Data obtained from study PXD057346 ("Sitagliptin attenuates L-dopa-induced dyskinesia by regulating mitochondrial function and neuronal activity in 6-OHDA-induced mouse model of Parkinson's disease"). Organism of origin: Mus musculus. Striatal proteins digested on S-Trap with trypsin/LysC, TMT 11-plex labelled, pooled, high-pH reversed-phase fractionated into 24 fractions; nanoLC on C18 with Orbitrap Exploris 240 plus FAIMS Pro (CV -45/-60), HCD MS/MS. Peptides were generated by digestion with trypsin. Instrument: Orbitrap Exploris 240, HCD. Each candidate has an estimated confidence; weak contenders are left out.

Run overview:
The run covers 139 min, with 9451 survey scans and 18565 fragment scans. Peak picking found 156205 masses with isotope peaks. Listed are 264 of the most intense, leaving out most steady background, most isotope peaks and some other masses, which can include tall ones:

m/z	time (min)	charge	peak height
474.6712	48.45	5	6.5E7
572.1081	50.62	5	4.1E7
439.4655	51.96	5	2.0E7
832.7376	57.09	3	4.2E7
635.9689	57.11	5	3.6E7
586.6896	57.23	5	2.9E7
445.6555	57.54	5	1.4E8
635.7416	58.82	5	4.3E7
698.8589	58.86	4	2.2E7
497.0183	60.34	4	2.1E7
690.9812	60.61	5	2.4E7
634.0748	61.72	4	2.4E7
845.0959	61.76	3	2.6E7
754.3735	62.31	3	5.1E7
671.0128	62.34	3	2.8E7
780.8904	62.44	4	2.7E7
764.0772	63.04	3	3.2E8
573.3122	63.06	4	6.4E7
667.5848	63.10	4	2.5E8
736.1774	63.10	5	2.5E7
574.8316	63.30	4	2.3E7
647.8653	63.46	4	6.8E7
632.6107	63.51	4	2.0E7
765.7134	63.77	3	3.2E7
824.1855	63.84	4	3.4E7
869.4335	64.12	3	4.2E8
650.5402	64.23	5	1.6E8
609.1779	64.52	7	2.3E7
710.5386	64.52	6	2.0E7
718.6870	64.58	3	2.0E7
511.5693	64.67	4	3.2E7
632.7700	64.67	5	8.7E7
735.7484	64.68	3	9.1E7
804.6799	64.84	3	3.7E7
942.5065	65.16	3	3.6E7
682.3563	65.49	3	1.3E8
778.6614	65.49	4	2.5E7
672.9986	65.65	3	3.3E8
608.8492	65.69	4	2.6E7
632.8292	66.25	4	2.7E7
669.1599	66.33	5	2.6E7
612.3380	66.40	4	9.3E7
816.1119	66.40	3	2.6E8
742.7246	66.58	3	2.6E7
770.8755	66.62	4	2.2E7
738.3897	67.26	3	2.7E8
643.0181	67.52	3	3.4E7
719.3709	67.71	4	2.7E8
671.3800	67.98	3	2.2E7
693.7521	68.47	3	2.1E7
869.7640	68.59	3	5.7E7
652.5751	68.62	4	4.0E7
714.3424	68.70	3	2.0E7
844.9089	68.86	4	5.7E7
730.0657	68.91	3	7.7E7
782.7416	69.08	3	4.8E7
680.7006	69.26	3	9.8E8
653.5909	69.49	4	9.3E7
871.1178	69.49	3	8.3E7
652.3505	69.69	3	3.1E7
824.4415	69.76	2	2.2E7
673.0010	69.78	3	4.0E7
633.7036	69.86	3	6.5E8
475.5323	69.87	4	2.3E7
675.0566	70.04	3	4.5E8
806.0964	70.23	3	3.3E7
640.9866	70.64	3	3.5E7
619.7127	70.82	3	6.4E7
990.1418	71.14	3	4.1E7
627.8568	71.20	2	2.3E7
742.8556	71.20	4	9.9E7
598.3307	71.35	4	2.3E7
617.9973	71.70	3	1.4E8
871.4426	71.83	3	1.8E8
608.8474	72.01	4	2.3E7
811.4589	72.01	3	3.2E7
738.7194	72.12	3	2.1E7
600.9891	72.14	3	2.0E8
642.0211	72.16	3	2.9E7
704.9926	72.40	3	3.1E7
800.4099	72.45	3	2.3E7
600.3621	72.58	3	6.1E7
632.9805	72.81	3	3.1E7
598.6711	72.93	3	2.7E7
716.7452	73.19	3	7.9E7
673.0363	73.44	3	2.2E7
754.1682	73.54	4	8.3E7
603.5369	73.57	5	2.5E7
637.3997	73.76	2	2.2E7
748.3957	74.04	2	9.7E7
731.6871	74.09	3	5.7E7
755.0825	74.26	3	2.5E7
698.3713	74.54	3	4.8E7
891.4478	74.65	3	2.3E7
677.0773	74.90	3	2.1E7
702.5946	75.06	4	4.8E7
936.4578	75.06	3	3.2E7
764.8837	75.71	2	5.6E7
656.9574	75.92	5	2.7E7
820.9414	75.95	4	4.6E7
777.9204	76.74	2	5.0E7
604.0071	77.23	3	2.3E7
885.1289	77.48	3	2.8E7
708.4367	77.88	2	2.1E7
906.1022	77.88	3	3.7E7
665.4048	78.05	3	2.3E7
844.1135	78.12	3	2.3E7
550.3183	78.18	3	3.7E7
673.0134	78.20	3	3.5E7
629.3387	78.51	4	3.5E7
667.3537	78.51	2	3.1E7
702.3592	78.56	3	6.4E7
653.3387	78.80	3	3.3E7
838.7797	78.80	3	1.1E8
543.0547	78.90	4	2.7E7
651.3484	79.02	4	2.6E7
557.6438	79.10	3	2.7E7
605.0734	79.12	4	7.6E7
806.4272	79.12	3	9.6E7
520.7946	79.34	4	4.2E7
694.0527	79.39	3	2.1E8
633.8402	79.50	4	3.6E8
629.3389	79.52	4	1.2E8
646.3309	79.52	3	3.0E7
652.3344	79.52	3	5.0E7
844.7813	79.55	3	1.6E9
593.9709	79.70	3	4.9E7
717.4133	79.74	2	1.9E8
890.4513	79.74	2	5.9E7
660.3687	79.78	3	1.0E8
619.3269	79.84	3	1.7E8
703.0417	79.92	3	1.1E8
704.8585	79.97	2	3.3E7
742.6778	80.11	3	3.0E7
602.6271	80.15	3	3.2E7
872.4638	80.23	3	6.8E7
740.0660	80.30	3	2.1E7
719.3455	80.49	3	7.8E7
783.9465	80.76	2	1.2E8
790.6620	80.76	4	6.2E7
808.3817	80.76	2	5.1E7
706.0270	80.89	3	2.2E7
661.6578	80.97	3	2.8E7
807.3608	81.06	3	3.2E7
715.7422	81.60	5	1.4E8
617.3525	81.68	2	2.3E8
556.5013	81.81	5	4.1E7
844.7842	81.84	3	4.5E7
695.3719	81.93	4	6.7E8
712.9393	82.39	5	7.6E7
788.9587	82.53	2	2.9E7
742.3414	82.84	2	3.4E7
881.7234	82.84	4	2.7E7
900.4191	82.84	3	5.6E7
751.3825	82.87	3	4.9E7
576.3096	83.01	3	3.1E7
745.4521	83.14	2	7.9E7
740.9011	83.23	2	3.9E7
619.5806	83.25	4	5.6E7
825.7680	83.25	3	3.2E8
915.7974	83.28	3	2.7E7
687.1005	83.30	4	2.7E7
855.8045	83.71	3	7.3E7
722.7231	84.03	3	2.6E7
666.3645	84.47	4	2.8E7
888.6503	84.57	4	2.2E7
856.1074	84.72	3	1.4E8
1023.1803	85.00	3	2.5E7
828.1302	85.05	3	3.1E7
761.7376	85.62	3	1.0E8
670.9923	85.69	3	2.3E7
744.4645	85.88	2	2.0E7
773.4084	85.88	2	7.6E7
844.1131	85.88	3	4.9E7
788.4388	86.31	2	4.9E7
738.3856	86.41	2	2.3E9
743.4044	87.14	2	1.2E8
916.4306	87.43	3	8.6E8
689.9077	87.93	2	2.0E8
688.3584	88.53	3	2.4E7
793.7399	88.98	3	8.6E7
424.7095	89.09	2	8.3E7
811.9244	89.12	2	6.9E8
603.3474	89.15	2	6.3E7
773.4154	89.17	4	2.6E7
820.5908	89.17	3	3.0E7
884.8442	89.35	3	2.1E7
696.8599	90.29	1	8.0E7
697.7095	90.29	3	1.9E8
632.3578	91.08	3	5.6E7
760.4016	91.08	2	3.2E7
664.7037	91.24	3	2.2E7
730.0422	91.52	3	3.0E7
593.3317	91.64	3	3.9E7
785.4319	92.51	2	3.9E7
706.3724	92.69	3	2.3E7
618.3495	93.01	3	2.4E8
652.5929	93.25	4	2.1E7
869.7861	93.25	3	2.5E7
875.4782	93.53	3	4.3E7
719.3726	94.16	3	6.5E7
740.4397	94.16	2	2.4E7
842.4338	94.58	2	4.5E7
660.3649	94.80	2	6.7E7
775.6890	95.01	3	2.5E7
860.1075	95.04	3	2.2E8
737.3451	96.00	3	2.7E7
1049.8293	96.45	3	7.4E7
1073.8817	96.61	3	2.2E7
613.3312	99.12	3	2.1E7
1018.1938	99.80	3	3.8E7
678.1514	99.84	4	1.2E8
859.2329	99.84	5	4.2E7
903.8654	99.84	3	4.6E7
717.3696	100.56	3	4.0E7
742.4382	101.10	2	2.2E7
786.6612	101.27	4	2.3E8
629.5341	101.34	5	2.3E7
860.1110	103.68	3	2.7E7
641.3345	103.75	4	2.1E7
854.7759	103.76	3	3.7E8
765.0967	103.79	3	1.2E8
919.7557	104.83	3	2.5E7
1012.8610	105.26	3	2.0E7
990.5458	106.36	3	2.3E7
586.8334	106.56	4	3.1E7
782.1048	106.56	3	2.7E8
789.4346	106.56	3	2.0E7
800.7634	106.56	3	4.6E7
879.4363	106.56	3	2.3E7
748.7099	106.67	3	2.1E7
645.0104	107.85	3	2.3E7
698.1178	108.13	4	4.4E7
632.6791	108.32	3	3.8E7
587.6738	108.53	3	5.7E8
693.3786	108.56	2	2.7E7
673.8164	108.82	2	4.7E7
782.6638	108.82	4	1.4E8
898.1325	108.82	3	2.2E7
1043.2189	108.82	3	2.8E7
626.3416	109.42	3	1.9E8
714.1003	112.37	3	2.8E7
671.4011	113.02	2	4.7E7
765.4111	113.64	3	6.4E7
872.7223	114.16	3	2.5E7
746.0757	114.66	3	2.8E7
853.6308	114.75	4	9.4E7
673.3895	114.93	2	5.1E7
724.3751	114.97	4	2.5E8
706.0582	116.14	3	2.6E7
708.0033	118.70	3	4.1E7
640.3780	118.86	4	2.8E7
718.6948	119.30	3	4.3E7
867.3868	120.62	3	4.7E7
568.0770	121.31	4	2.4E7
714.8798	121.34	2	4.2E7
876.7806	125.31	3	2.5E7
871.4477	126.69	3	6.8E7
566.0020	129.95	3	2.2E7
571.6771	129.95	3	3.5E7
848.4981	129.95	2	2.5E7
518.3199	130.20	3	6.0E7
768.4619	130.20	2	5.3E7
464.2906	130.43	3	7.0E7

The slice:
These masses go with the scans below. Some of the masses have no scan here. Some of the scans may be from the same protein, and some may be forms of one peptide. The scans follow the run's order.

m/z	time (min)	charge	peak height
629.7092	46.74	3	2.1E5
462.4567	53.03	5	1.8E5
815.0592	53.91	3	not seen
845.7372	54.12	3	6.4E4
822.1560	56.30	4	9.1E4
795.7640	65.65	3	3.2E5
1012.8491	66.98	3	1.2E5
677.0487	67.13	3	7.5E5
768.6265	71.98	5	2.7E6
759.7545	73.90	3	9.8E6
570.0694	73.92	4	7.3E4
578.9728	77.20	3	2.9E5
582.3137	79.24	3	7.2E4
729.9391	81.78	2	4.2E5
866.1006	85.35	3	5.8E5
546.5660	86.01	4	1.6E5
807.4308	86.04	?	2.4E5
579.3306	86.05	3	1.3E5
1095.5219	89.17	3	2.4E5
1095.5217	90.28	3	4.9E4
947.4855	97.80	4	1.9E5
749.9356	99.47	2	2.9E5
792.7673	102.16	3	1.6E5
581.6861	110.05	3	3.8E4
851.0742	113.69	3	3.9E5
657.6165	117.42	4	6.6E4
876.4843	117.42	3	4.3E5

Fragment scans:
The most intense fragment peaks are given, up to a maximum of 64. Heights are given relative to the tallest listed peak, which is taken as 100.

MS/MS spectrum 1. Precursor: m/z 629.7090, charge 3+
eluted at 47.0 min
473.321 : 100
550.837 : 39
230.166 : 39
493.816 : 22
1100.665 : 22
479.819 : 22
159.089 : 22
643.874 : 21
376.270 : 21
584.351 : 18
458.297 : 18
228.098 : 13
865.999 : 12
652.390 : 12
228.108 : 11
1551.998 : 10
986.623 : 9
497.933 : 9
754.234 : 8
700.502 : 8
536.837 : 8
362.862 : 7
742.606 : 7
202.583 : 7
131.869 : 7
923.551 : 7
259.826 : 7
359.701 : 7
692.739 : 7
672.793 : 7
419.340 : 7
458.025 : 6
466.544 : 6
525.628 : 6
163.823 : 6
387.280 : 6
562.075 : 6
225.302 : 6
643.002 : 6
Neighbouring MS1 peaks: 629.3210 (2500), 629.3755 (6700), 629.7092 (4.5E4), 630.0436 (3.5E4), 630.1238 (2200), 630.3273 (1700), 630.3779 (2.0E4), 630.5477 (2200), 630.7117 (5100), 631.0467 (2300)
Explained peaks: y1 +K(+229.16) 376.270, y2 +P 473.321, y8+++ 362.862, b2 +(+229.16)-K(+229.16)L 700.502, b5++ +TGG 458.297, b6 +A 986.623, b6++ 493.816, b7 +N 1100.665, b7++ 550.837, b8++ +W 643.874, y3-NH3 584.351, imm W 159.089, cleaved tag 230.166
Peptide: (+229.16)-K(+229.16)LTGGANWQPK(+229.16), 99%
From: Clathrin coat assembly protein AP180 (Snap91, Q61548)

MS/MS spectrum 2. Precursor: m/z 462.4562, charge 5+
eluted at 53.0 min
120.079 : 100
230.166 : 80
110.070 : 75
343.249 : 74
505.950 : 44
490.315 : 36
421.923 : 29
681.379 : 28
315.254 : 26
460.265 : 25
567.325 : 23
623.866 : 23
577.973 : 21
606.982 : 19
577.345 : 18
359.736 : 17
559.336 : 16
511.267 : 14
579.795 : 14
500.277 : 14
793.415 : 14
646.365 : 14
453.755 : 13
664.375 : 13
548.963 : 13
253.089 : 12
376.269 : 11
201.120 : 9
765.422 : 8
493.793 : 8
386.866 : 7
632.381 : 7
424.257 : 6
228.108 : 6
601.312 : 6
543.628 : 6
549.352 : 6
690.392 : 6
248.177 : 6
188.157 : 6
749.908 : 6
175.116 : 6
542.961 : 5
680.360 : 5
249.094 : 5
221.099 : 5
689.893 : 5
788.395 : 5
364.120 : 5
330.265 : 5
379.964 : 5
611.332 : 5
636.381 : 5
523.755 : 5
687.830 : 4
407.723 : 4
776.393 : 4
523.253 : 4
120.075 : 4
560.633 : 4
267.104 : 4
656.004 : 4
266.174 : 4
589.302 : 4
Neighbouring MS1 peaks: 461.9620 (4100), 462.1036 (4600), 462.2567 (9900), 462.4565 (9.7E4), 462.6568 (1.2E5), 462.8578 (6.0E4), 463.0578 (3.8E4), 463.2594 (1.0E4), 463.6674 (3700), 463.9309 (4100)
Explained peaks: y1 +K(+229.16) 376.269, y4++ +SVR 359.736, y5++ +E 424.257, y8++ +IFR 632.381, y8+++ 421.923, y9++ +D 689.893, y9+++ 460.265, y10+++ +H 505.950, y11+++ +E 548.963, y12+++ +S 577.973, y13+++ +S 606.982, y14+++ +F 656.004, b1 +(+229.16)-I 343.249, b2 +F 490.315, b3 +S 577.345, b4 +S 664.375, b5 +E 793.415, b7++ +HD 523.253, b8++ +I 579.795, y6-NH3++ 493.793, y7-NH3++ 567.325, y8-NH3++ 623.866, y9-NH3++ 681.379, y10-NH3++ 749.908, b3-H2O 559.336, b4-H2O 646.365, a1 315.254, a3 549.352, a4 636.381, a5 765.422, internal EH-H2O 249.094, internal HD 253.089, internal EH 267.104, imm H 110.070, imm F 120.079, cleaved tag 230.166, b7++ M+1 523.755, y9++ M+1 690.392
Peptide: (+229.16)-IFSSEHDIFRESVRK(+229.16), 99%
From: Long-chain specific acyl-CoA dehydrogenase, mitochondrial (Acadl, P51174)

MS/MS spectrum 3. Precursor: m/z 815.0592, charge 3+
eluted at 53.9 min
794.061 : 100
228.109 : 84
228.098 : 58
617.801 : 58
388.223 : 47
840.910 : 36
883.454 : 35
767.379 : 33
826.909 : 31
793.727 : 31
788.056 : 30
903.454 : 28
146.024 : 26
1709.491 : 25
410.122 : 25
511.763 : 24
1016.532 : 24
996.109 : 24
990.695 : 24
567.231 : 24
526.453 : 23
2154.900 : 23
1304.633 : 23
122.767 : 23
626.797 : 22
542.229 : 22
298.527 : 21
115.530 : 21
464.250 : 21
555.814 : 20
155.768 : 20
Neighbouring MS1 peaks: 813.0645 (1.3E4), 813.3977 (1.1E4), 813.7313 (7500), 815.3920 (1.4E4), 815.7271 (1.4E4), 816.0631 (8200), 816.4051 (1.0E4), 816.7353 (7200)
Explained peaks: y3 +NVR 388.223, b9++ 511.763, b11++ +PD 617.801, b14++ +EIG 767.379, b15++ +F 840.910, y8-CH4SO 903.454, y9-CH4SO 1016.532, prec-CH4SO+++ 793.727
Peptide: RSPPELGERPDEIGFIM(+15.99)DNVR, 90%
From: Plexin-A1 (Plxna1, P70206)

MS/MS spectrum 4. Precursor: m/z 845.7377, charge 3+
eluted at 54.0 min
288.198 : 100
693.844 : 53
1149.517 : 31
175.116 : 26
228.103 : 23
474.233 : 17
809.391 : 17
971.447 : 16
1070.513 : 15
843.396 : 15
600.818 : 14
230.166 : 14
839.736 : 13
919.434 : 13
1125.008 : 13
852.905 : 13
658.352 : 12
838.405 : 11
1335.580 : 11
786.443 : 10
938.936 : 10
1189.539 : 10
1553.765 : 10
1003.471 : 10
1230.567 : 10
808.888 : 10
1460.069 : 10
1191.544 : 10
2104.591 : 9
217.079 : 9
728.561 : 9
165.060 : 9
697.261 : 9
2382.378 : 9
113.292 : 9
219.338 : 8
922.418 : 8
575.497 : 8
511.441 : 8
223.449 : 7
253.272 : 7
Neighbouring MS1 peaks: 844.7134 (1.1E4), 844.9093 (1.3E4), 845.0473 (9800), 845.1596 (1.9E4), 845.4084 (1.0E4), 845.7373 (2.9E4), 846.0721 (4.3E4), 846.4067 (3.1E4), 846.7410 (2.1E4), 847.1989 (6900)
Explained peaks: y1 +R 175.116, y2 +L 288.198, y8 919.434, y10 +TE 1149.517, y12 +AD 1335.580, b2 +(+229.16)-ED 474.233, b9++ 600.818, b11++ +AD 693.844, b13++ +TE 808.888, b7-NH3 971.447, b8-NH3 1070.513, b14-H2O++ 843.396, prec-H2O+++ 839.736, internal DT 217.079, cleaved tag 230.166, b13++ M+1 809.391
Peptide: (+229.16)-EDTAREGVIADTESTAEQDLR, 90%
From: Glutamate rich 3 (Erich3, F6QRE9)

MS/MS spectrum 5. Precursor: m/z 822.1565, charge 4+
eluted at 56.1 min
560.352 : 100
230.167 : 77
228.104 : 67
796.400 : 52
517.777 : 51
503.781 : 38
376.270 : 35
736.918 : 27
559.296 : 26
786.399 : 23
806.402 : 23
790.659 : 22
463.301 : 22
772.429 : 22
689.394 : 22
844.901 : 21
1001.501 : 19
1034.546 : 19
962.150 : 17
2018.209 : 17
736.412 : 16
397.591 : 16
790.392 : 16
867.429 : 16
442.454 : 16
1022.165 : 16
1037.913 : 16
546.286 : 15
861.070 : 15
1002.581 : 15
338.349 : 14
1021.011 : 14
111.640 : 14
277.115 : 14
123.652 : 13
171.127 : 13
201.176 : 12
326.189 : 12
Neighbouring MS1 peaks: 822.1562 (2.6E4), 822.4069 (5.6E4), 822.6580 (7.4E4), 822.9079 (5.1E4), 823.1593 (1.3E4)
Explained peaks: y1 +K(+229.16) 376.270, y2 +S 463.301, y3 +P 560.352, y4 +E 689.394, b6 1034.546, b6++ 517.777, y5-CH4SO 772.429, y7-CH4SO 1001.501, cleaved tag 230.167
Peptide: (+229.16)-LRC(+57.02)VFEM(+15.99)PNENDK(+229.16)LNDM(+15.99)EPSK(+229.16), 90%
From: Vesicle-associated membrane protein-associated protein A (Vapa, Q9WV55)

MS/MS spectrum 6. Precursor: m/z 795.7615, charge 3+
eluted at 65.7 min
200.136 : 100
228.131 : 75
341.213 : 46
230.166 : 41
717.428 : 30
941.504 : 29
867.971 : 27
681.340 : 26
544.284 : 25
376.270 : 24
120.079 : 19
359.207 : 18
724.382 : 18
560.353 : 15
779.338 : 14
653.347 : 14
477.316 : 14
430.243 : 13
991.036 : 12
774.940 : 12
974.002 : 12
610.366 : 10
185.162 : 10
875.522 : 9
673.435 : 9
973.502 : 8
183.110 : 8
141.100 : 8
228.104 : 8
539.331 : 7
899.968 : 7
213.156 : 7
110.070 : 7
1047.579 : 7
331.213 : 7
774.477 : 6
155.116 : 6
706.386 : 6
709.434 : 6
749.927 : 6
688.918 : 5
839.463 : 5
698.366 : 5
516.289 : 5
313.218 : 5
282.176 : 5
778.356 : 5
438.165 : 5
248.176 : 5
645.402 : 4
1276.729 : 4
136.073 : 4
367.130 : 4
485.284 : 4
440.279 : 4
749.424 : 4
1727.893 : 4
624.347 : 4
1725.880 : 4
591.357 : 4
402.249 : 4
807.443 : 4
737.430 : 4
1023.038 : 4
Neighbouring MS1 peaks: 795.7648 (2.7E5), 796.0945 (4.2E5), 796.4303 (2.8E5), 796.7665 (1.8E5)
Explained peaks: y1 +K(+229.16) 376.270, y2 +T 477.316, y3 +M(+15.99) 624.347, y4 +L 737.430, y10++ 749.424, y13++ +GED 899.968, y14++ +F 973.502, y15++ +V 1023.038, b2 +NI 228.131, b3 +L 341.213, b4 +V 440.279, y3-CH4SO 560.353, y4-CH4SO 673.435, y5-CH4SO 774.477, y6-CH4SO 875.522, y10-CH4SO++ 717.428, y13-CH4SO++ 867.971, y14-CH4SO++ 941.504, y15-CH4SO++ 991.036, a2 200.136, a3 313.218, imm F 120.079, cleaved tag 230.166, y10++ M+1 749.927, y14++ M+1 974.002
Peptide: NILVFGEDGSGK(+229.16)TTLM(+15.99)TK(+229.16), 99%
From: Cytoplasmic dynein 1 light intermediate chain 2 (Dync1li2, Q6PDL0)

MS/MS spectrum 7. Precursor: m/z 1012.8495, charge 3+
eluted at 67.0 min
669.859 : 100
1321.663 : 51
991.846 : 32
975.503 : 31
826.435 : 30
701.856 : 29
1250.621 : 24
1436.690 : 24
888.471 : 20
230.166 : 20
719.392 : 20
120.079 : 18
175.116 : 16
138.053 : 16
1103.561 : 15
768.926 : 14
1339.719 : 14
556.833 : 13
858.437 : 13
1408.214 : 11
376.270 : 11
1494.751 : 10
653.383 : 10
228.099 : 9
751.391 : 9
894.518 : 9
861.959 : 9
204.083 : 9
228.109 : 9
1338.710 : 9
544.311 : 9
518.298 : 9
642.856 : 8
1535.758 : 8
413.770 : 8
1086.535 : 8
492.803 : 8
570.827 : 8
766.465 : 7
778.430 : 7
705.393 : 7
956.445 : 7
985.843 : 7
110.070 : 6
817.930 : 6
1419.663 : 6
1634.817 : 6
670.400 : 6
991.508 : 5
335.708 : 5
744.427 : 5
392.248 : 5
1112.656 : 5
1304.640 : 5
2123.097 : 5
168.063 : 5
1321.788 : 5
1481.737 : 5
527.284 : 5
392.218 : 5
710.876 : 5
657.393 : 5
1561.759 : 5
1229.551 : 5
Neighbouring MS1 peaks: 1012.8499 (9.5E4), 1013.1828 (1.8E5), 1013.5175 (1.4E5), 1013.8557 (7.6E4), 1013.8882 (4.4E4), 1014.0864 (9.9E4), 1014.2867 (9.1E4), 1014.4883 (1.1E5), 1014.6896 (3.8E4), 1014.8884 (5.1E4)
Explained peaks: y1 +R 175.116, y5 544.311, y6 +I 657.393, y7 +S 744.427, y9 +GS 888.471, y10 +S 975.503, y11 +Q 1103.561, y12 +F 1250.621, y13 +A 1321.663, y14 +N(+0.98) 1436.690, y15 +V 1535.758, y16 +V 1634.817, b4++ 335.708, b5++ +I 392.248, b8++ +QTQ 570.827, b10++ +M(+15.99)D 701.856, b11++ +V 751.391, b13++ +VN(+0.98) 858.437, y5-NH3 527.284, y11-NH3 1086.535, y13-NH3 1304.640, y14-NH3 1419.663, b4-NH3 653.383, b5-NH3 766.465, b6-NH3 894.518, b10-CH4SO 1338.710, prec-CH4SO+++ 991.508, imm F 120.079, cleaved tag 230.166, b10-CH4SO M+1 1339.719
Peptide: (+229.16)-GLNRIQTQM(+15.99)DVVN(+0.98)AFQSGSSIQGALR, 90%
From: ATPase, Ca++ transporting, plasma membrane 1 (Atp2b1, A0A1W2P772)

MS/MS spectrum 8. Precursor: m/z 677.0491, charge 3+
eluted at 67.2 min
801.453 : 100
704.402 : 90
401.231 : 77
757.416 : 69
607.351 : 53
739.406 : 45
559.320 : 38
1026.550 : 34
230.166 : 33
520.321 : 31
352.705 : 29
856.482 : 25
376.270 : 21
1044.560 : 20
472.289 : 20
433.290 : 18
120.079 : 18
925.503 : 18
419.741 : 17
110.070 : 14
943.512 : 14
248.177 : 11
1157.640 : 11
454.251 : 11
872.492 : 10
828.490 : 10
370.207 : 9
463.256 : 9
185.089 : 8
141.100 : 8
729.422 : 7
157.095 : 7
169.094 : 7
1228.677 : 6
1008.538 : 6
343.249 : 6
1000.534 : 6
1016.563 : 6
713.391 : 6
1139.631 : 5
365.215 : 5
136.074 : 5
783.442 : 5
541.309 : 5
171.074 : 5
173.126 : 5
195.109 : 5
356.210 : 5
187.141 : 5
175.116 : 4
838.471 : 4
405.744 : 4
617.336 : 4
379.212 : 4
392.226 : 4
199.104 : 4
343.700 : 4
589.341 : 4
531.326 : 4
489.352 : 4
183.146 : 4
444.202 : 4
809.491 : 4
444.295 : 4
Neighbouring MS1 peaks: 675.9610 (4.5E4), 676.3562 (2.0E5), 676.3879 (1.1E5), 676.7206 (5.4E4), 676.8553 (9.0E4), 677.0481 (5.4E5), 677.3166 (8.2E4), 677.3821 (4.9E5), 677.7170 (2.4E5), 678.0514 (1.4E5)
Explained peaks: y1 +K(+229.16) 376.270, y2 +G 433.290, y3 +S 520.321, y4 +S 607.351, y5 +P 704.402, y5++ 352.705, y6 +P 801.453, y6++ 401.231, y7 +A 872.492, b1 +(+229.16)-L 343.249, b2 +E 472.289, b3 +S 559.320, b5 +PT 757.416, b6 +V 856.482, b7 +S 943.512, b8 +T 1044.560, b9 +L 1157.640, b10 +A 1228.677, y4-H2O 589.341, y5-H2O++ 343.700, y6-H2O 783.442, y6-H2O++ 392.226, b3-H2O 541.309, b5-H2O 739.406, b6-H2O 838.471, b7-H2O 925.503, b8-H2O 1026.550, b9-H2O 1139.631, a2 444.295, a3 531.326, a5 729.422, a6 828.490, a8 1016.563, internal AP-CO 141.100, internal SP-CO 157.095, internal AP 169.094, internal SP 185.089, internal PP 195.109, internal PT 199.104, cleaved tag 230.166
Peptide: (+229.16)-LESPTVSTLAPPSSGK(+229.16), 99%
From: Pyrroline-5-carboxylate reductase 2 (Pycr2, Q922Q4)

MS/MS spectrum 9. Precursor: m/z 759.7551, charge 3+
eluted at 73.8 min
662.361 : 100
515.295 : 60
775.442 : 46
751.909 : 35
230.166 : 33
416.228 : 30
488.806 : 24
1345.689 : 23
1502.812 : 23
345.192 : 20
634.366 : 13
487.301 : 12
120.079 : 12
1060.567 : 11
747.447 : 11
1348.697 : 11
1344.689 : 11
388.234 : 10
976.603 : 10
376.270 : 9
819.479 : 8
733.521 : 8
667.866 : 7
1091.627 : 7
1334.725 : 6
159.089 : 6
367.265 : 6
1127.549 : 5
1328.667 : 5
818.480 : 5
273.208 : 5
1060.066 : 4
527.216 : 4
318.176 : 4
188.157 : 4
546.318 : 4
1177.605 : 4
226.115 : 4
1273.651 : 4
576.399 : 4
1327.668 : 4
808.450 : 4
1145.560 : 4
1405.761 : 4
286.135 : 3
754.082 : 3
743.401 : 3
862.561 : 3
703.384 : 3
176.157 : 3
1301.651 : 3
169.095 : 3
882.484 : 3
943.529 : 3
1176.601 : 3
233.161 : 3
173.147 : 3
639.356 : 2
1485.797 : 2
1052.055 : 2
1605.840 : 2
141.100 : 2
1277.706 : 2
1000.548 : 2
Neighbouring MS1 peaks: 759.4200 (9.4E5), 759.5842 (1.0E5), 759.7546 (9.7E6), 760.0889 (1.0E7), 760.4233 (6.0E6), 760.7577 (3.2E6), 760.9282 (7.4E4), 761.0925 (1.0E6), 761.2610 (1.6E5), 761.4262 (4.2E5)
Explained peaks: y1 +K(+229.16) 376.270, y2 +K(+229.16) 733.521, y2++ 367.265, y3 +E 862.561, y4 +N 976.603, y4++ 488.806, y5 +D 1091.627, y5++ 546.318, y6 +W 1277.706, y6++ 639.356, y7 +G 1334.725, y7++ 667.866, y8 +A 1405.761, y8++ 703.384, y9 +P 1502.812, y9++ 751.909, y10++ +I 808.450, b1 +(+229.16)-D 345.192, b2 +A 416.228, b3 +V 515.295, b4 +F 662.361, b5 +I 775.442, b7 +PA 943.529, b8 +G 1000.548, b10 +WD 1301.651, y9-NH3 1485.797, y9-NH3++ 743.401, a2 388.234, a3 487.301, a4 634.366, a5 747.447, a10 1273.651, prec-NH3+++ 754.082, internal PA-CO 141.100, internal PA 169.095, internal PAG 226.115, internal AVF 318.176, internal PAGWD 527.216, imm F 120.079, imm W 159.089, cleaved tag 230.166
Peptide: (+229.16)-DAVFIPAGWDNEK(+229.16)K(+229.16), 99%
From: Cytoplasmic dynein 1 light intermediate chain 2 (Dync1li2, Q6PDL0)

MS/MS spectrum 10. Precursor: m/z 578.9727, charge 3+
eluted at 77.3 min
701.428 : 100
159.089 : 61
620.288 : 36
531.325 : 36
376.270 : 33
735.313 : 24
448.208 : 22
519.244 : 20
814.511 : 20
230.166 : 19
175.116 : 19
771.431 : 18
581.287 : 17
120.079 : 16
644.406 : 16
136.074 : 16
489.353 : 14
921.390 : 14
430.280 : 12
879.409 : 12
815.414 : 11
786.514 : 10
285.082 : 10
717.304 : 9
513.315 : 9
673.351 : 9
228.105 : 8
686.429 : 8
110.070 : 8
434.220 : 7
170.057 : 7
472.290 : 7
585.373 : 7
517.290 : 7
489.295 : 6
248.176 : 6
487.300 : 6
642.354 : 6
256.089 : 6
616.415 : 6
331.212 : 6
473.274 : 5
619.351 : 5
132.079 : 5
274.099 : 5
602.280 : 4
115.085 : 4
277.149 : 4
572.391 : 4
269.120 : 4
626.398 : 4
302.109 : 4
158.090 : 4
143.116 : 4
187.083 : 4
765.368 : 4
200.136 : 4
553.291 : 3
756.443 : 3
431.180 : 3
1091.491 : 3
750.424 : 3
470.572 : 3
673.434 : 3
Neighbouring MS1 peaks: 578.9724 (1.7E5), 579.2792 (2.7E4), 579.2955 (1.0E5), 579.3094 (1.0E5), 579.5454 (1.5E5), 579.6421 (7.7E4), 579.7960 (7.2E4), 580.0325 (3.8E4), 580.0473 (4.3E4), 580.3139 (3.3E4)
Explained peaks: y1 +R 175.116, y4 +GSE 448.208, y5 +A 519.244, y6 +T 620.288, y7 +D 735.313, y8 +W 921.390, y10 +GI 1091.491, b1 +(+229.16)-T 331.212, b2 +V 430.280, b3 +T 531.325, b4 +L 644.406, b5 +G 701.428, b6 +I 814.511, y1-NH3 158.090, y4-NH3 431.180, y6-H2O 602.280, y7-H2O 717.304, b3-H2O 513.315, b4-H2O 626.398, a4 616.415, a5 673.434, a6 786.514, internal GSE-H2O 256.089, internal GSE 274.099, internal WD 302.109, imm W 159.089, cleaved tag 230.166
Peptide: (+229.16)-TVTLGIWDTAGSER, 99%
From: Ras-related protein Rab-24 (Rab24, P35290)

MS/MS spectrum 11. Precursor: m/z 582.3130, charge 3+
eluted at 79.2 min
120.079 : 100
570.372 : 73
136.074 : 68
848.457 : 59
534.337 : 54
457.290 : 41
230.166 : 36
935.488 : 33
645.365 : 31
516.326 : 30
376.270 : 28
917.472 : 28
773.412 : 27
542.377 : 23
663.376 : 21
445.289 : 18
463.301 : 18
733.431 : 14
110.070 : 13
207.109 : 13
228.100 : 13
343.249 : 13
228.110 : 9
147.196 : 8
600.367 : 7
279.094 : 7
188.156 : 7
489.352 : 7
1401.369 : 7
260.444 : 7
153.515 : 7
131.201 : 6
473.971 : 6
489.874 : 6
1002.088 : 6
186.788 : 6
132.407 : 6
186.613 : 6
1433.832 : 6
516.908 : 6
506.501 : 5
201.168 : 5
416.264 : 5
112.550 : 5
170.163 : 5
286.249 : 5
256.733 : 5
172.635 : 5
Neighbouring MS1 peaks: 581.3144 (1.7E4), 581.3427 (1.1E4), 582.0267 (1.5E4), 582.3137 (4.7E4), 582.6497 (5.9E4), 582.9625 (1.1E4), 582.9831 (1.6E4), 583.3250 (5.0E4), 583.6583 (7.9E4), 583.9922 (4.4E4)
Explained peaks: y1 +K(+229.16) 376.270, y2 +S 463.301, y3 +A 534.337, y4 +E 663.376, b1 +(+229.16)-I 343.249, b2 +N 457.290, b3 +L 570.372, b4 +Y 733.431, b5 +D 848.457, b6 +S 935.488, y2-H2O 445.289, y3-H2O 516.326, y4-H2O 645.365, b6-H2O 917.472, a3 542.377, internal YD 279.094, imm F 120.079, imm Y 136.074, cleaved tag 230.166
Peptide: (+229.16)-INLYDSFEASK(+229.16), 99%
From: Glutamate receptor ionotropic, kainate 2 (Grik2, P39087)

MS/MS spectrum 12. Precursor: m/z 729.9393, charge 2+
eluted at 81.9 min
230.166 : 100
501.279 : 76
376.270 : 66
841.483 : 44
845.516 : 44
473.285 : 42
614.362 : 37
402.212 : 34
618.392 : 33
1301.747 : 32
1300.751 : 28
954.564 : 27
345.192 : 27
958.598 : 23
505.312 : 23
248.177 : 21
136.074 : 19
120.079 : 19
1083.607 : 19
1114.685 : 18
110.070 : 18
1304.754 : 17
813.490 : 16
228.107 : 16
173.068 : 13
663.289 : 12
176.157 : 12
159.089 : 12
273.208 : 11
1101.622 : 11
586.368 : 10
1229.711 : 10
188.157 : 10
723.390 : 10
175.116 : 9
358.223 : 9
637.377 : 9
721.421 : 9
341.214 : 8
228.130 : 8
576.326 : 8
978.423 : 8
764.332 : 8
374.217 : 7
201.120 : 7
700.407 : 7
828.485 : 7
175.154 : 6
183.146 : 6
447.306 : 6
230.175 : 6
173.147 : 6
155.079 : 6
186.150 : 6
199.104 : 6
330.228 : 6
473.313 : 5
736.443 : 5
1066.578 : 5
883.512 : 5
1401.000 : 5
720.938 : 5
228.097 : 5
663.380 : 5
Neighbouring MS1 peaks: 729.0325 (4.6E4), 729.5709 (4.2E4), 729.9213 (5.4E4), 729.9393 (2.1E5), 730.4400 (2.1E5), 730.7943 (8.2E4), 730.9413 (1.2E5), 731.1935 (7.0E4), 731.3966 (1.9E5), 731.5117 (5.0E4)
Explained peaks: y1 +K(+229.16) 376.270, y2 +E 505.312, y3 +L 618.392, y5 +NL 845.516, y6 +I 958.598, y8 +GV 1114.685, b1 +(+229.16)-D 345.192, b2 +G 402.212, b3 +V 501.279, b4 +I 614.362, b6 +NL 841.483, b7 +L 954.564, b8 +E 1083.607, y5-NH3 828.485, b8-NH3 1066.578, a2 374.217, a3 473.285, a4 586.368, a6 813.490, prec-H2O++ 720.938, prec-NH3++ 721.421, internal IN 228.130, internal INL 341.214, cleaved tag 230.166
Peptide: (+229.16)-DGVINLLEK(+229.16), 99%
From: Clathrin coat assembly protein AP180 (Snap91, Q61548)

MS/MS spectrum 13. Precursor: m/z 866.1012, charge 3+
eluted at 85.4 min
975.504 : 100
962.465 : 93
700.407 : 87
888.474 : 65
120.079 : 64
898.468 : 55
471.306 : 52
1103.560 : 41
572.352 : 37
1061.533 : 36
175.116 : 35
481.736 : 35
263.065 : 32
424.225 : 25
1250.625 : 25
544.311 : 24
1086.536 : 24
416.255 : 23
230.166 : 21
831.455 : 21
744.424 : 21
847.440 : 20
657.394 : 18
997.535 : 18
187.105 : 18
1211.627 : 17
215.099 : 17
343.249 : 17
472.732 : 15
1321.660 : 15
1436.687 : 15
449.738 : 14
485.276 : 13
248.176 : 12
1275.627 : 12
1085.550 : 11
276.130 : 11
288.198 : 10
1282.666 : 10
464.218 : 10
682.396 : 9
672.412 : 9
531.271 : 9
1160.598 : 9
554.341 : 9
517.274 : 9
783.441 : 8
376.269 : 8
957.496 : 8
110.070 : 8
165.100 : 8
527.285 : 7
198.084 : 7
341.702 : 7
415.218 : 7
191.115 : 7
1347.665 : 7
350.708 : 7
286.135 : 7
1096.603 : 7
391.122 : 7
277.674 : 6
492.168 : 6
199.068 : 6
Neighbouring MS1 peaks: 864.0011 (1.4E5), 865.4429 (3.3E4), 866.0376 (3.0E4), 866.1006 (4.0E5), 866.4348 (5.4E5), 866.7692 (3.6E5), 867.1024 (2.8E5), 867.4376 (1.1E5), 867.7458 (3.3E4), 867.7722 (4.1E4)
Against scan 7, this peptide measures about 440.24 Da lighter. The peaks in common include scan 7's y6, y7, y9, y10, y11, y12, y13 and y14.
Explained peaks: y1 +R 175.116, y2 +L 288.198, y4 +GA 416.255, y5 +Q 544.311, y6 +I 657.394, y7 +S 744.424, y8 +S 831.455, y9 +G 888.474, y10 +S 975.504, y11 +Q 1103.560, y12 +F 1250.625, y13 +A 1321.660, y14 +N(+0.98) 1436.687, b1 +(+229.16)-I 343.249, b2 +Q 471.306, b3 +T 572.352, b4 +Q 700.407, b5 +M(+15.99) 847.440, b6 +D 962.465, b7 +V 1061.533, b8 +V 1160.598, b9 +N(+0.98) 1275.627, y5-NH3 527.285, y10-H2O 957.496, y11-H2O 1085.550, y11-NH3 1086.536, b3-H2O 554.341, b4-H2O 682.396, b5-CH4SO 783.441, b6-CH4SO 898.468, b7-CH4SO 997.535, b8-CH4SO 1096.603, b9-CH4SO 1211.627, b10-CH4SO 1282.666, a4 672.412, internal DV-CO 187.105, internal DV 215.099, internal M(+15.99)D 263.065, internal FQ 276.130, internal VN(+0.98)A 286.135, internal QM(+15.99)D 391.122, internal TQM(+15.99)D 492.168, imm F 120.079, cleaved tag 230.166
Peptide: (+229.16)-IQTQM(+15.99)DVVN(+0.98)AFQSGSSIQGALR, 99%
From: ATPase, Ca++ transporting, plasma membrane 1 (Atp2b1, A0A1W2P772)

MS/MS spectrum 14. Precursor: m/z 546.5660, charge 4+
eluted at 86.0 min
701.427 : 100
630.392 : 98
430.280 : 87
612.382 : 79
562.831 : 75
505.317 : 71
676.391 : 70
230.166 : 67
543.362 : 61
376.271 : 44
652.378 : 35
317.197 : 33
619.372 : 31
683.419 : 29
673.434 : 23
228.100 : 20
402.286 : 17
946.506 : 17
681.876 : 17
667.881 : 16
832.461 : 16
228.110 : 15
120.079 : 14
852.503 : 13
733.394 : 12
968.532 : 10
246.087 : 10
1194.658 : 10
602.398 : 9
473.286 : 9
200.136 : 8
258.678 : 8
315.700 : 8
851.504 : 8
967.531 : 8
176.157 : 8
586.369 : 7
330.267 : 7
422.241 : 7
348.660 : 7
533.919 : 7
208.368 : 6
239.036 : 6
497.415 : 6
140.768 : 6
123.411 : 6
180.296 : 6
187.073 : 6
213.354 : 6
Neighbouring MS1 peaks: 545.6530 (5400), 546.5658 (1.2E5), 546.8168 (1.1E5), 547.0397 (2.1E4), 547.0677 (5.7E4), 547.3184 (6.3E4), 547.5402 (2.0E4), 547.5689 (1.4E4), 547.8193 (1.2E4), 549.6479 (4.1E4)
Explained peaks: y1 +K(+229.16) 376.271, y3 +FE 652.378, y5++ +DK(+229.16) 562.831, y6++ +L 619.372, y7++ +N 676.391, b1 +(+229.16)-S 317.197, b2 +I 430.280, b3 +L 543.362, b4 +S 630.392, b5 +A 701.427, b6 +M 832.461, b7 +N 946.506, y7-NH3++ 667.881, y8-NH3++ 733.394, b4-H2O 612.382, b5-H2O 683.419, a2 402.286, a4 602.398, a5 673.434, internal MN 246.087, internal DK(+229.16) 473.286, internal LDK(+229.16) 586.369, imm F 120.079, cleaved tag 230.166
Peptide: (+229.16)-SILSAMNLDK(+229.16)FEK(+229.16), 99%
From: GTPase-activating Rap/Ran-GAP domain-like protein 3 (Garnl3, Q3V0G7)

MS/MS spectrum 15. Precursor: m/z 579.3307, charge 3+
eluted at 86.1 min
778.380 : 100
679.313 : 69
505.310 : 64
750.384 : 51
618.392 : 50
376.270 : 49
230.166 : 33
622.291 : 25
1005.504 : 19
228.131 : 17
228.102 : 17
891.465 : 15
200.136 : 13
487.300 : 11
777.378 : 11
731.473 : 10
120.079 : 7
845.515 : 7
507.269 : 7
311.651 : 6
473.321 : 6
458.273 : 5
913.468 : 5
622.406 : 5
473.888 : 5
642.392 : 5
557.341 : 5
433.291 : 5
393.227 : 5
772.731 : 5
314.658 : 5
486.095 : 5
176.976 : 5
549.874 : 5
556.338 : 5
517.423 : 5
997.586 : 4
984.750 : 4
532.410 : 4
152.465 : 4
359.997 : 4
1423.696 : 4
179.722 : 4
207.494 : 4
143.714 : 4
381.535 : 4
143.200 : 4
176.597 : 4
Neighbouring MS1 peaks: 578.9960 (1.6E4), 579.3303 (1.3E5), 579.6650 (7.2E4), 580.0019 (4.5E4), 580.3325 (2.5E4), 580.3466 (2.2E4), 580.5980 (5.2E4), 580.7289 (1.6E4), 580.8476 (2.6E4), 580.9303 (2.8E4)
Against scan 12, this peptide measures about 277.11 Da heavier. Shared peaks include that scan's y1, y2, y3 and y5. Moved by the same mass: scan 12's b1 to 622.291 (b3 here), b2 to 679.313 (b4 here), b3 to 778.380 (b5 here), b4 to 891.465 (b6 here).
Explained peaks: y1 +K(+229.16) 376.270, y2 +E 505.310, y3 +L 618.392, y4 +L 731.473, y5 +N 845.515, b1 +(+229.16)-Y 393.227, b2 +N 507.269, b3 +D 622.291, b4 +G 679.313, b5 +V 778.380, b6 +I 891.465, b7 +N 1005.504, y2-H2O 487.300, a5 750.384, internal IN-CO 200.136, internal IN 228.131, cleaved tag 230.166
Peptide: (+229.16)-YNDGVINLLEK(+229.16), 99%
From: Clathrin coat assembly protein AP180 (Snap91, Q61548)

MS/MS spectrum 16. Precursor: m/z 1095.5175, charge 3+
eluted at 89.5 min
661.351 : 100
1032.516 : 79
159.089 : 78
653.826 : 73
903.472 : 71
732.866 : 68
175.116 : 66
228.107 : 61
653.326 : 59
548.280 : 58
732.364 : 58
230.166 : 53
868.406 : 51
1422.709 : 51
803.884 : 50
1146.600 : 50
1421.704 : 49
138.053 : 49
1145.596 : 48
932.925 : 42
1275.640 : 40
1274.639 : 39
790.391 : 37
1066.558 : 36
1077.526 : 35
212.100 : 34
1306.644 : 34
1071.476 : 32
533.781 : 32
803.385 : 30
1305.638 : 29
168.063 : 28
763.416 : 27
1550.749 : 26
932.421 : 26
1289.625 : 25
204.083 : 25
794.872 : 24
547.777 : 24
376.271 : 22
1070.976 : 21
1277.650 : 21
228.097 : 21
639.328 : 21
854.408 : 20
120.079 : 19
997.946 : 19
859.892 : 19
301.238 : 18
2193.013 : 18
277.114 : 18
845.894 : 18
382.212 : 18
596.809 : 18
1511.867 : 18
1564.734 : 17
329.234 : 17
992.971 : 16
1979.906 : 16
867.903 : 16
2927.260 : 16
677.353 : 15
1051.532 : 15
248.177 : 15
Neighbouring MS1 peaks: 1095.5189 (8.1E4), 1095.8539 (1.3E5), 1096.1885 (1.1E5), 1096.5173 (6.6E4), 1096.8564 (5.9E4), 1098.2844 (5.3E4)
Explained peaks: y1 +R 175.116, y6 661.351, y7 +E 790.391, y8 +L 903.472, y9 +E 1032.516, y10 +I 1145.596, y11 +E 1274.639, y12 +F 1421.704, y13 +E 1550.749, y16 +WNE 1979.906, b1 +(+229.16)-V 329.234, b4 +YRD 763.416, b4++ 382.212, b7++ +TTE 547.777, b9 +PN 1305.638, b9++ 653.326, b11++ +WN 803.385, b12++ +E 867.903, b13++ +E 932.421, b7-NH3 1077.526, b11-NH3++ 794.872, a1 301.238, a9 1277.650, internal PN 212.100, internal EF 277.114, imm F 120.079, imm W 159.089, cleaved tag 230.166, b9++ M+1 653.826, b11++ M+1 803.884, b13++ M+1 932.925, y10 M+1 1146.600, y11 M+1 1275.640, b9 M+1 1306.644, y12 M+1 1422.709
Peptide: (+229.16)-VYRDTTEPNWNEEFEIELEGSQTLR, 99%
From: Breakpoint cluster region protein (Bcr, Q6PAJ1)

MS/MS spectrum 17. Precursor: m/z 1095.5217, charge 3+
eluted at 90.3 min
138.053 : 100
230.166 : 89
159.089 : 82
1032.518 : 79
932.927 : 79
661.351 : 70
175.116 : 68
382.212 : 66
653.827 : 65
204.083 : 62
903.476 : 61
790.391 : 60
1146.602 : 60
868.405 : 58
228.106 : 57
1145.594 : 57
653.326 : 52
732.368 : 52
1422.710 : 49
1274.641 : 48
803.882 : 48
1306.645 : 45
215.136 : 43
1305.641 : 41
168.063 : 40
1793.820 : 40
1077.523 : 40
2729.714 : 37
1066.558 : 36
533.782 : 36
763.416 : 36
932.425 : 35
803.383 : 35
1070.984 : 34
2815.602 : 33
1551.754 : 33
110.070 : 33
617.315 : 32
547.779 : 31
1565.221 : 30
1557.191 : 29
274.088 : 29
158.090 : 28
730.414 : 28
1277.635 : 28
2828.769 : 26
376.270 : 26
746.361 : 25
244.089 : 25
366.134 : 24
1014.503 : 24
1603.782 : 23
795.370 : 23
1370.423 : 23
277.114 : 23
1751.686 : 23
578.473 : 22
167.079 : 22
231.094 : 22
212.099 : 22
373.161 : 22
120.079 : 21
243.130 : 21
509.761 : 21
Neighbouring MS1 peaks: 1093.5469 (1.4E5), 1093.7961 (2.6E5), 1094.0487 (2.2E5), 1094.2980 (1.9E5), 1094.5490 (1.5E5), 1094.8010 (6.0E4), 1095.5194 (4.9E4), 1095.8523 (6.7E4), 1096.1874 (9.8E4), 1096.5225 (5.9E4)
The same precursor as scan 16. Shared peaks include scan 16's b13++, y1, y6, y7, y8, y9, y10 and y11.
Explained peaks: y1 +R 175.116, y6 661.351, y7 +E 790.391, y8 +L 903.476, y9 +E 1032.518, y10 +I 1145.594, y11 +E 1274.641, y15 1793.820, b4 763.416, b4++ 382.212, b7++ +TTE 547.779, b9 +PN 1305.641, b9++ 653.326, b10++ +W 746.361, b11++ +N 803.383, b13++ +EE 932.425, y1-NH3 158.090, y9-H2O 1014.503, b7-NH3 1077.523, imm F 120.079, imm W 159.089, cleaved tag 230.166, b9++ M+1 653.827, b11++ M+1 803.882, y10 M+1 1146.602, b9 M+1 1306.645
Peptide: (+229.16)-VYRDTTEPNWNEEFEIELEGSQTLR, 99%
From: Breakpoint cluster region protein (Bcr, Q6PAJ1)

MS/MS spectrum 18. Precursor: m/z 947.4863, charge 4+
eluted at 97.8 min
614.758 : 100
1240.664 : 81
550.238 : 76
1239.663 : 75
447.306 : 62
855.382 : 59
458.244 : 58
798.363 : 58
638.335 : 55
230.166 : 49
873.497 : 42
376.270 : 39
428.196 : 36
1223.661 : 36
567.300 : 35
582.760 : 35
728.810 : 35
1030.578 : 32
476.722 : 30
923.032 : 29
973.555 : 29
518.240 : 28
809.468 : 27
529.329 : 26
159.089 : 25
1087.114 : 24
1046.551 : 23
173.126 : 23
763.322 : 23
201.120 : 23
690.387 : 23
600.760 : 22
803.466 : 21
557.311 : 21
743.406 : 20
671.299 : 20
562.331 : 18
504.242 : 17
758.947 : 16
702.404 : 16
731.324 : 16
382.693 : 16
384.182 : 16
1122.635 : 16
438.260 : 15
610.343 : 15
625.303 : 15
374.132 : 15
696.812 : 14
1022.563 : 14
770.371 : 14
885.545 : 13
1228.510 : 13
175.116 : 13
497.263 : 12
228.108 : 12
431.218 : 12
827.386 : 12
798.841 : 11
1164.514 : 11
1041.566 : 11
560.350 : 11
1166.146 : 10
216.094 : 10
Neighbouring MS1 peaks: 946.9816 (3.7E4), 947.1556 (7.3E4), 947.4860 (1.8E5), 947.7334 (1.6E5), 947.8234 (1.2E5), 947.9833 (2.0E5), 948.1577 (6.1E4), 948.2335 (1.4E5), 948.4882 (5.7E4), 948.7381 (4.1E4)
Explained peaks: y1 +K(+229.16) 376.270, y2 +A 447.306, y3 +D 562.331, y4 +Q 690.387, y5 +L 803.466, y7 +NE 1046.551, y8++ +K(+229.16) 702.404, y9++ +L 758.947, y10++ +T 809.468, y11++ +Q 873.497, y12++ +V 923.032, y13++ +T 973.555, y14++ +N 1030.578, y15++ +L 1087.114, y16++ +A 1122.635, y17++ +S 1166.146, y18++ +D 1223.661, b2 +(+229.16)-AH 438.260, b3 +E 567.300, b4 +A 638.335, b5 +C(+57.02) 798.363, b6 +G 855.382, b6++ 428.196, b7++ +P 476.722, b8++ +M(+15.99) 550.238, b9 +E 1228.510, b9++ 614.758, b10++ +I 671.299, b11++ +D 728.810, y6-NH3++ 458.244, b9-CH4SO 1164.514, b12-H2O++ 763.322, b13-H2O++ 798.841, a4 610.343, a5 770.371, a6 827.386, internal TV-CO 173.126, internal TV 201.120, internal NT 216.094, internal PM(+15.99)E 374.132, cleaved tag 230.166
Peptide: (+229.16)-AHEAC(+57.02)GPM(+15.99)EIDSALNTVQTLK(+229.16)NELQDAK(+229.16), 99%
From: Talin-2 (Tln2, Q71LX4)

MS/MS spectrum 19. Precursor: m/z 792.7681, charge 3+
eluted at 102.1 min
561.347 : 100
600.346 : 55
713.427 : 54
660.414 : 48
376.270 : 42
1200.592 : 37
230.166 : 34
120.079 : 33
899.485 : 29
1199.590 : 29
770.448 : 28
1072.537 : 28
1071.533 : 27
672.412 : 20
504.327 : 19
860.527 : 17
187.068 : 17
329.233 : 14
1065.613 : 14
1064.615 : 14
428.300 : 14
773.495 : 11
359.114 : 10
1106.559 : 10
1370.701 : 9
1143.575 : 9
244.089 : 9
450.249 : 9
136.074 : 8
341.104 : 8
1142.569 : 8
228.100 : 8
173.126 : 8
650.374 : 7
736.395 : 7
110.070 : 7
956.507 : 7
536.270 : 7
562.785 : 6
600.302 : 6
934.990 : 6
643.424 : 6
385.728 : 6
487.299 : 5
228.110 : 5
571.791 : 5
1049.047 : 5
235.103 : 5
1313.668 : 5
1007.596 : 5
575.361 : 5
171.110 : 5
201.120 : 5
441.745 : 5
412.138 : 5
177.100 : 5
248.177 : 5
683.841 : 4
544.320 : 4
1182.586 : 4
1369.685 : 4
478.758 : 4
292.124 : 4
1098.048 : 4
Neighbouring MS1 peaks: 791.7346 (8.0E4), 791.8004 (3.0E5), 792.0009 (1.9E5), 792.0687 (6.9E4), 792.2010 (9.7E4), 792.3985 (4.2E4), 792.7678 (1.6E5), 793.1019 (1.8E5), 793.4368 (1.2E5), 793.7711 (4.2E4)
Explained peaks: y1 +K(+229.16) 376.270, y2 +Q 504.327, y3 +G 561.347, y4 +V 660.414, y5 +L 773.495, y6 +S 860.527, y7 +F 1007.596, y8 +G 1064.615, b1 +(+229.16)-V 329.233, b2 +V 428.300, b4 +GD 600.346, b5 +L 713.427, b6 +G 770.448, b7 +E 899.485, b8 +G 956.507, b9 +D 1071.533, b10 +A 1142.569, b11 +G 1199.590, b13 +LG 1369.685, y2-NH3 487.299, y3-NH3 544.320, internal LG 171.110, internal SL-CO 173.126, internal GE 187.068, internal SL 201.120, internal FS 235.103, internal GEG 244.089, internal GFS 292.124, internal GEGD 359.114, imm F 120.079, cleaved tag 230.166, y8 M+1 1065.613, b9 M+1 1072.537, b10 M+1 1143.575, b11 M+1 1200.592
Peptide: (+229.16)-VVGDLGEGDAGLGFSLVGQK(+229.16), 99%
From: Spermatogenesis associated 31 subfamily F member 1E (Spata31f1e, A2AKP6)

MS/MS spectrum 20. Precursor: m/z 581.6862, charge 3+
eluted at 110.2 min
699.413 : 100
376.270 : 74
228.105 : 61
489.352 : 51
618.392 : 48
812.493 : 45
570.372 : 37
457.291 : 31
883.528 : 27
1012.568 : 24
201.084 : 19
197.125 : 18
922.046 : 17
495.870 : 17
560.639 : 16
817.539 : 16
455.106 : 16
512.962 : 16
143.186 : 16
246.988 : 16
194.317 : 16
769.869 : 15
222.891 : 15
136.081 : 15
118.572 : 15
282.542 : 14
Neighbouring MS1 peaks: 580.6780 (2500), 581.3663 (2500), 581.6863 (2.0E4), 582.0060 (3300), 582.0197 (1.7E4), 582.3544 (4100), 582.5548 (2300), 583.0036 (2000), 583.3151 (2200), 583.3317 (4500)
Explained peaks: y1 +K(+229.16) 376.270, y2 +L 489.352, y3 +E 618.392, b2 +(+229.16)-NL 457.291, b3 +I 570.372, b4 +E 699.413, b5 +L 812.493, b6 +A 883.528, b7 +E 1012.568, internal AE 201.084
Peptide: (+229.16)-NLIELAELELK(+229.16), 99%
From: Sorting nexin-32 (Snx32, Q80ZJ7)

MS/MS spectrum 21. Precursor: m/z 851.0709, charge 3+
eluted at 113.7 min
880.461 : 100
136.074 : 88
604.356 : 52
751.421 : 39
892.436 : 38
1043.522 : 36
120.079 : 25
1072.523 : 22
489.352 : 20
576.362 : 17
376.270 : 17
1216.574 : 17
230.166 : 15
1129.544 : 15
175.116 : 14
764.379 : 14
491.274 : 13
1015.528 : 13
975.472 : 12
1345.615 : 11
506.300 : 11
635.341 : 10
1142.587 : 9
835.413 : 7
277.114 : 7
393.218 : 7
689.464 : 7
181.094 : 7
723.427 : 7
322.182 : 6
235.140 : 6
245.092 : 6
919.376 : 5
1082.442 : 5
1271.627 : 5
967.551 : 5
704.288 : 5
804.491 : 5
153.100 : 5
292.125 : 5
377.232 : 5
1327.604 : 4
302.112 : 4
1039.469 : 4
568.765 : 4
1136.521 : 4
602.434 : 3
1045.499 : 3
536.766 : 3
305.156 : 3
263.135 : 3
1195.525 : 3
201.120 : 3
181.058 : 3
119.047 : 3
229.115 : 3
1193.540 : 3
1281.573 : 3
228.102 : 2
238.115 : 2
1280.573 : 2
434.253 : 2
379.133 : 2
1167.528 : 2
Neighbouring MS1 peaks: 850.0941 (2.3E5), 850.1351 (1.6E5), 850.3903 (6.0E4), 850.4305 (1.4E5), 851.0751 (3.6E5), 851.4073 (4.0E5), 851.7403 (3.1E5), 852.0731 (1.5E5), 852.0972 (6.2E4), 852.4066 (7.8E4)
Explained peaks: y1 +R 175.116, y2 +F 322.182, y3 +A 393.218, y4 +L 506.300, y5 +E 635.341, y6 +E 764.379, y7 +A 835.413, y8 +G 892.436, y9 +M(+15.99) 1039.469, y10 +P 1136.521, y10++ 568.765, y11 +G 1193.540, y12 +S 1280.573, b1 +(+229.16)-F 377.232, b2 +G 434.253, b3 +G 491.274, b4 +I 604.356, b5 +F 751.421, b6 +E 880.461, b7 +Y 1043.522, b8 +V 1142.587, b9 +E 1271.627, y2-NH3 305.156, y9-CH4SO 975.472, y10-CH4SO 1072.523, y10-CH4SO++ 536.766, y11-CH4SO 1129.544, y12-CH4SO 1216.574, y13-CH4SO 1345.615, a4 576.362, a5 723.427, a7 1015.528, internal VE-CO 201.120, internal VE 229.115, internal YV-CO 235.140, internal PM(+15.99) 245.092, internal YV 263.135, internal FE 277.114, internal GPM(+15.99) 302.112, imm F 120.079, imm Y 136.074, cleaved tag 230.166, y12 M+1 1281.573
Peptide: (+229.16)-FGGIFEYVESGPM(+15.99)GAEELAFR, 99%
From: Glutamate receptor ionotropic, kainate 2 (Grik2, P39087)

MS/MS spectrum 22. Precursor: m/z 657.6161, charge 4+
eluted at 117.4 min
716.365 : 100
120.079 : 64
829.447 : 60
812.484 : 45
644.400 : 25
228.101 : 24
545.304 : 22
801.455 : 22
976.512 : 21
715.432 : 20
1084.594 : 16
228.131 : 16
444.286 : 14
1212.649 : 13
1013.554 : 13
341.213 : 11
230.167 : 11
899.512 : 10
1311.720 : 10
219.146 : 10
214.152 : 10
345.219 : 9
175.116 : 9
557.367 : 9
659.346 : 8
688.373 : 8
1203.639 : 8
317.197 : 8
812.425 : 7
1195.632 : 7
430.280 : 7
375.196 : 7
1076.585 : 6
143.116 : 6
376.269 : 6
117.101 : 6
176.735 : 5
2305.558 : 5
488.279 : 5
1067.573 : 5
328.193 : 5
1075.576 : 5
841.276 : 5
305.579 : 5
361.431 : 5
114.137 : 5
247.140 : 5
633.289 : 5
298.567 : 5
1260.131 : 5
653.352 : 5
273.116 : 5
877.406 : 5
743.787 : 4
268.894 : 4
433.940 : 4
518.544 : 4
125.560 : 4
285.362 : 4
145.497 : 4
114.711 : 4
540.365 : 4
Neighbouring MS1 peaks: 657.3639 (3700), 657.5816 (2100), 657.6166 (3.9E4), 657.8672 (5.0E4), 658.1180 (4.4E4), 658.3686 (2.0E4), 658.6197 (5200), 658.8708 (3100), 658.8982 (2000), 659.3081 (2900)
Explained peaks: y1 +R 175.116, y3 +GL 345.219, y4 +V 444.286, y5 +L 557.367, y6 +S 644.400, y7 +A 715.432, y8 +P 812.484, y9 +S 899.512, y10 +N 1013.554, y11 +A 1084.594, y12 +Q 1212.649, y13 +V 1311.720, b1 +(+229.16)-S 317.197, b2 +I 430.280, b3 +D 545.304, b4 +N 659.346, b5 +G 716.365, b6 +I 829.447, b7 +F 976.512, b8 +V 1075.576, b9 +Q 1203.639, y3-NH3 328.193, y11-NH3 1067.573, y12-NH3 1195.632, b6-NH3 812.425, a5 688.373, a6 801.455, prec-NH3++++ 653.352, internal FV-CO 219.146, internal VQ 228.131, internal FV 247.140, internal ANS 273.116, internal VQL 341.213, internal FVQ 375.196, internal IFVQ 488.279, imm F 120.079, cleaved tag 230.167, b8 M+1 1076.585
Peptide: (+229.16)-SIDNGIFVQLVQANSPASLVGLR, 99%
From: Syntenin-1 (Sdcbp, O08992)

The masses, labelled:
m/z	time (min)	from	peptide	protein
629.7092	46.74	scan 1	(+229.16)-K(+229.16)LTGGANWQPK(+229.16)	Snap91
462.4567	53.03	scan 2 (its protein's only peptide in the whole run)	(+229.16)-IFSSEHDIFRESVRK(+229.16)	Acadl (rests on one peptide)
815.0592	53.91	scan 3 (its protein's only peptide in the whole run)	RSPPELGERPDEIGFIM(+15.99)DNVR	Plxna1 (rests on one peptide)
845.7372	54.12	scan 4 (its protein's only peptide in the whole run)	(+229.16)-EDTAREGVIADTESTAEQDLR	Erich3 (rests on one peptide)
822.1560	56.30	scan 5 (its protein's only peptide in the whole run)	(+229.16)-LRC(+57.02)VFEM(+15.99)PNENDK(+229.16)LNDM(+15.99)EPSK(+229.16)	Vapa (rests on one peptide)
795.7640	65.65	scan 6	NILVFGEDGSGK(+229.16)TTLM(+15.99)TK(+229.16)	Dync1li2
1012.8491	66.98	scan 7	(+229.16)-GLNRIQTQM(+15.99)DVVN(+0.98)AFQSGSSIQGALR	Atp2b1
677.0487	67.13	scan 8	(+229.16)-LESPTVSTLAPPSSGK(+229.16)	Pycr2
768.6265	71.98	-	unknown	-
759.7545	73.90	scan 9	(+229.16)-DAVFIPAGWDNEK(+229.16)K(+229.16)	Dync1li2
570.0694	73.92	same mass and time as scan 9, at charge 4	(+229.16)-DAVFIPAGWDNEK(+229.16)K(+229.16)	Dync1li2
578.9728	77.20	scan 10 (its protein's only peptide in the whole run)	(+229.16)-TVTLGIWDTAGSER	Rab24 (rests on one peptide)
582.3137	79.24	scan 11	(+229.16)-INLYDSFEASK(+229.16)	Grik2
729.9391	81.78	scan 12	(+229.16)-DGVINLLEK(+229.16)	Snap91
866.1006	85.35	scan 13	(+229.16)-IQTQM(+15.99)DVVN(+0.98)AFQSGSSIQGALR	Atp2b1
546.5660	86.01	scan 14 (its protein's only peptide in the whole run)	(+229.16)-SILSAMNLDK(+229.16)FEK(+229.16)	Garnl3 (rests on one peptide)
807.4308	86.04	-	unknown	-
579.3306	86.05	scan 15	(+229.16)-YNDGVINLLEK(+229.16)	Snap91
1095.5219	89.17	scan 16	(+229.16)-VYRDTTEPNWNEEFEIELEGSQTLR	Bcr
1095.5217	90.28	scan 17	(+229.16)-VYRDTTEPNWNEEFEIELEGSQTLR	Bcr
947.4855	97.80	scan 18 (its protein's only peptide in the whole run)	(+229.16)-AHEAC(+57.02)GPM(+15.99)EIDSALNTVQTLK(+229.16)NELQDAK(+229.16)	Tln2 (rests on one peptide)
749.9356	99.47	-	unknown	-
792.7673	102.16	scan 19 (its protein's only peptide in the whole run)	(+229.16)-VVGDLGEGDAGLGFSLVGQK(+229.16)	Spata31f1e (rests on one peptide)
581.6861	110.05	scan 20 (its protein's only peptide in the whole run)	(+229.16)-NLIELAELELK(+229.16)	Snx32 (rests on one peptide)
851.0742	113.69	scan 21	(+229.16)-FGGIFEYVESGPM(+15.99)GAEELAFR	Grik2
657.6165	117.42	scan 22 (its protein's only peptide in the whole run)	(+229.16)-SIDNGIFVQLVQANSPASLVGLR	Sdcbp (rests on one peptide)
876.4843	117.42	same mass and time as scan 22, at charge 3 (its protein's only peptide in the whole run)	(+229.16)-SIDNGIFVQLVQANSPASLVGLR	Sdcbp (rests on one peptide)

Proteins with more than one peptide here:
- Scans 1, 12 and 15: 3 peptides of Clathrin coat assembly protein AP180 (Snap91, Q61548). These scans cover residues 211-221 and 786-796 of its 901 residues.
- Scans 6 and 9: 2 peptides of Cytoplasmic dynein 1 light intermediate chain 2 (Dync1li2, Q6PDL0). These scans cover residues 56-73 and 306-319 of its 492 residues.
- Scans 7 and 13: 2 peptides of ATPase, Ca++ transporting, plasma membrane 1 (Atp2b1, A0A1W2P772). These scans cover residues 178-203 of its 317 residues.
- Scans 11 and 21: 2 peptides of Glutamate receptor ionotropic, kainate 2 (Grik2, P39087). These scans cover residues 38-58 and 83-93 of its 908 residues.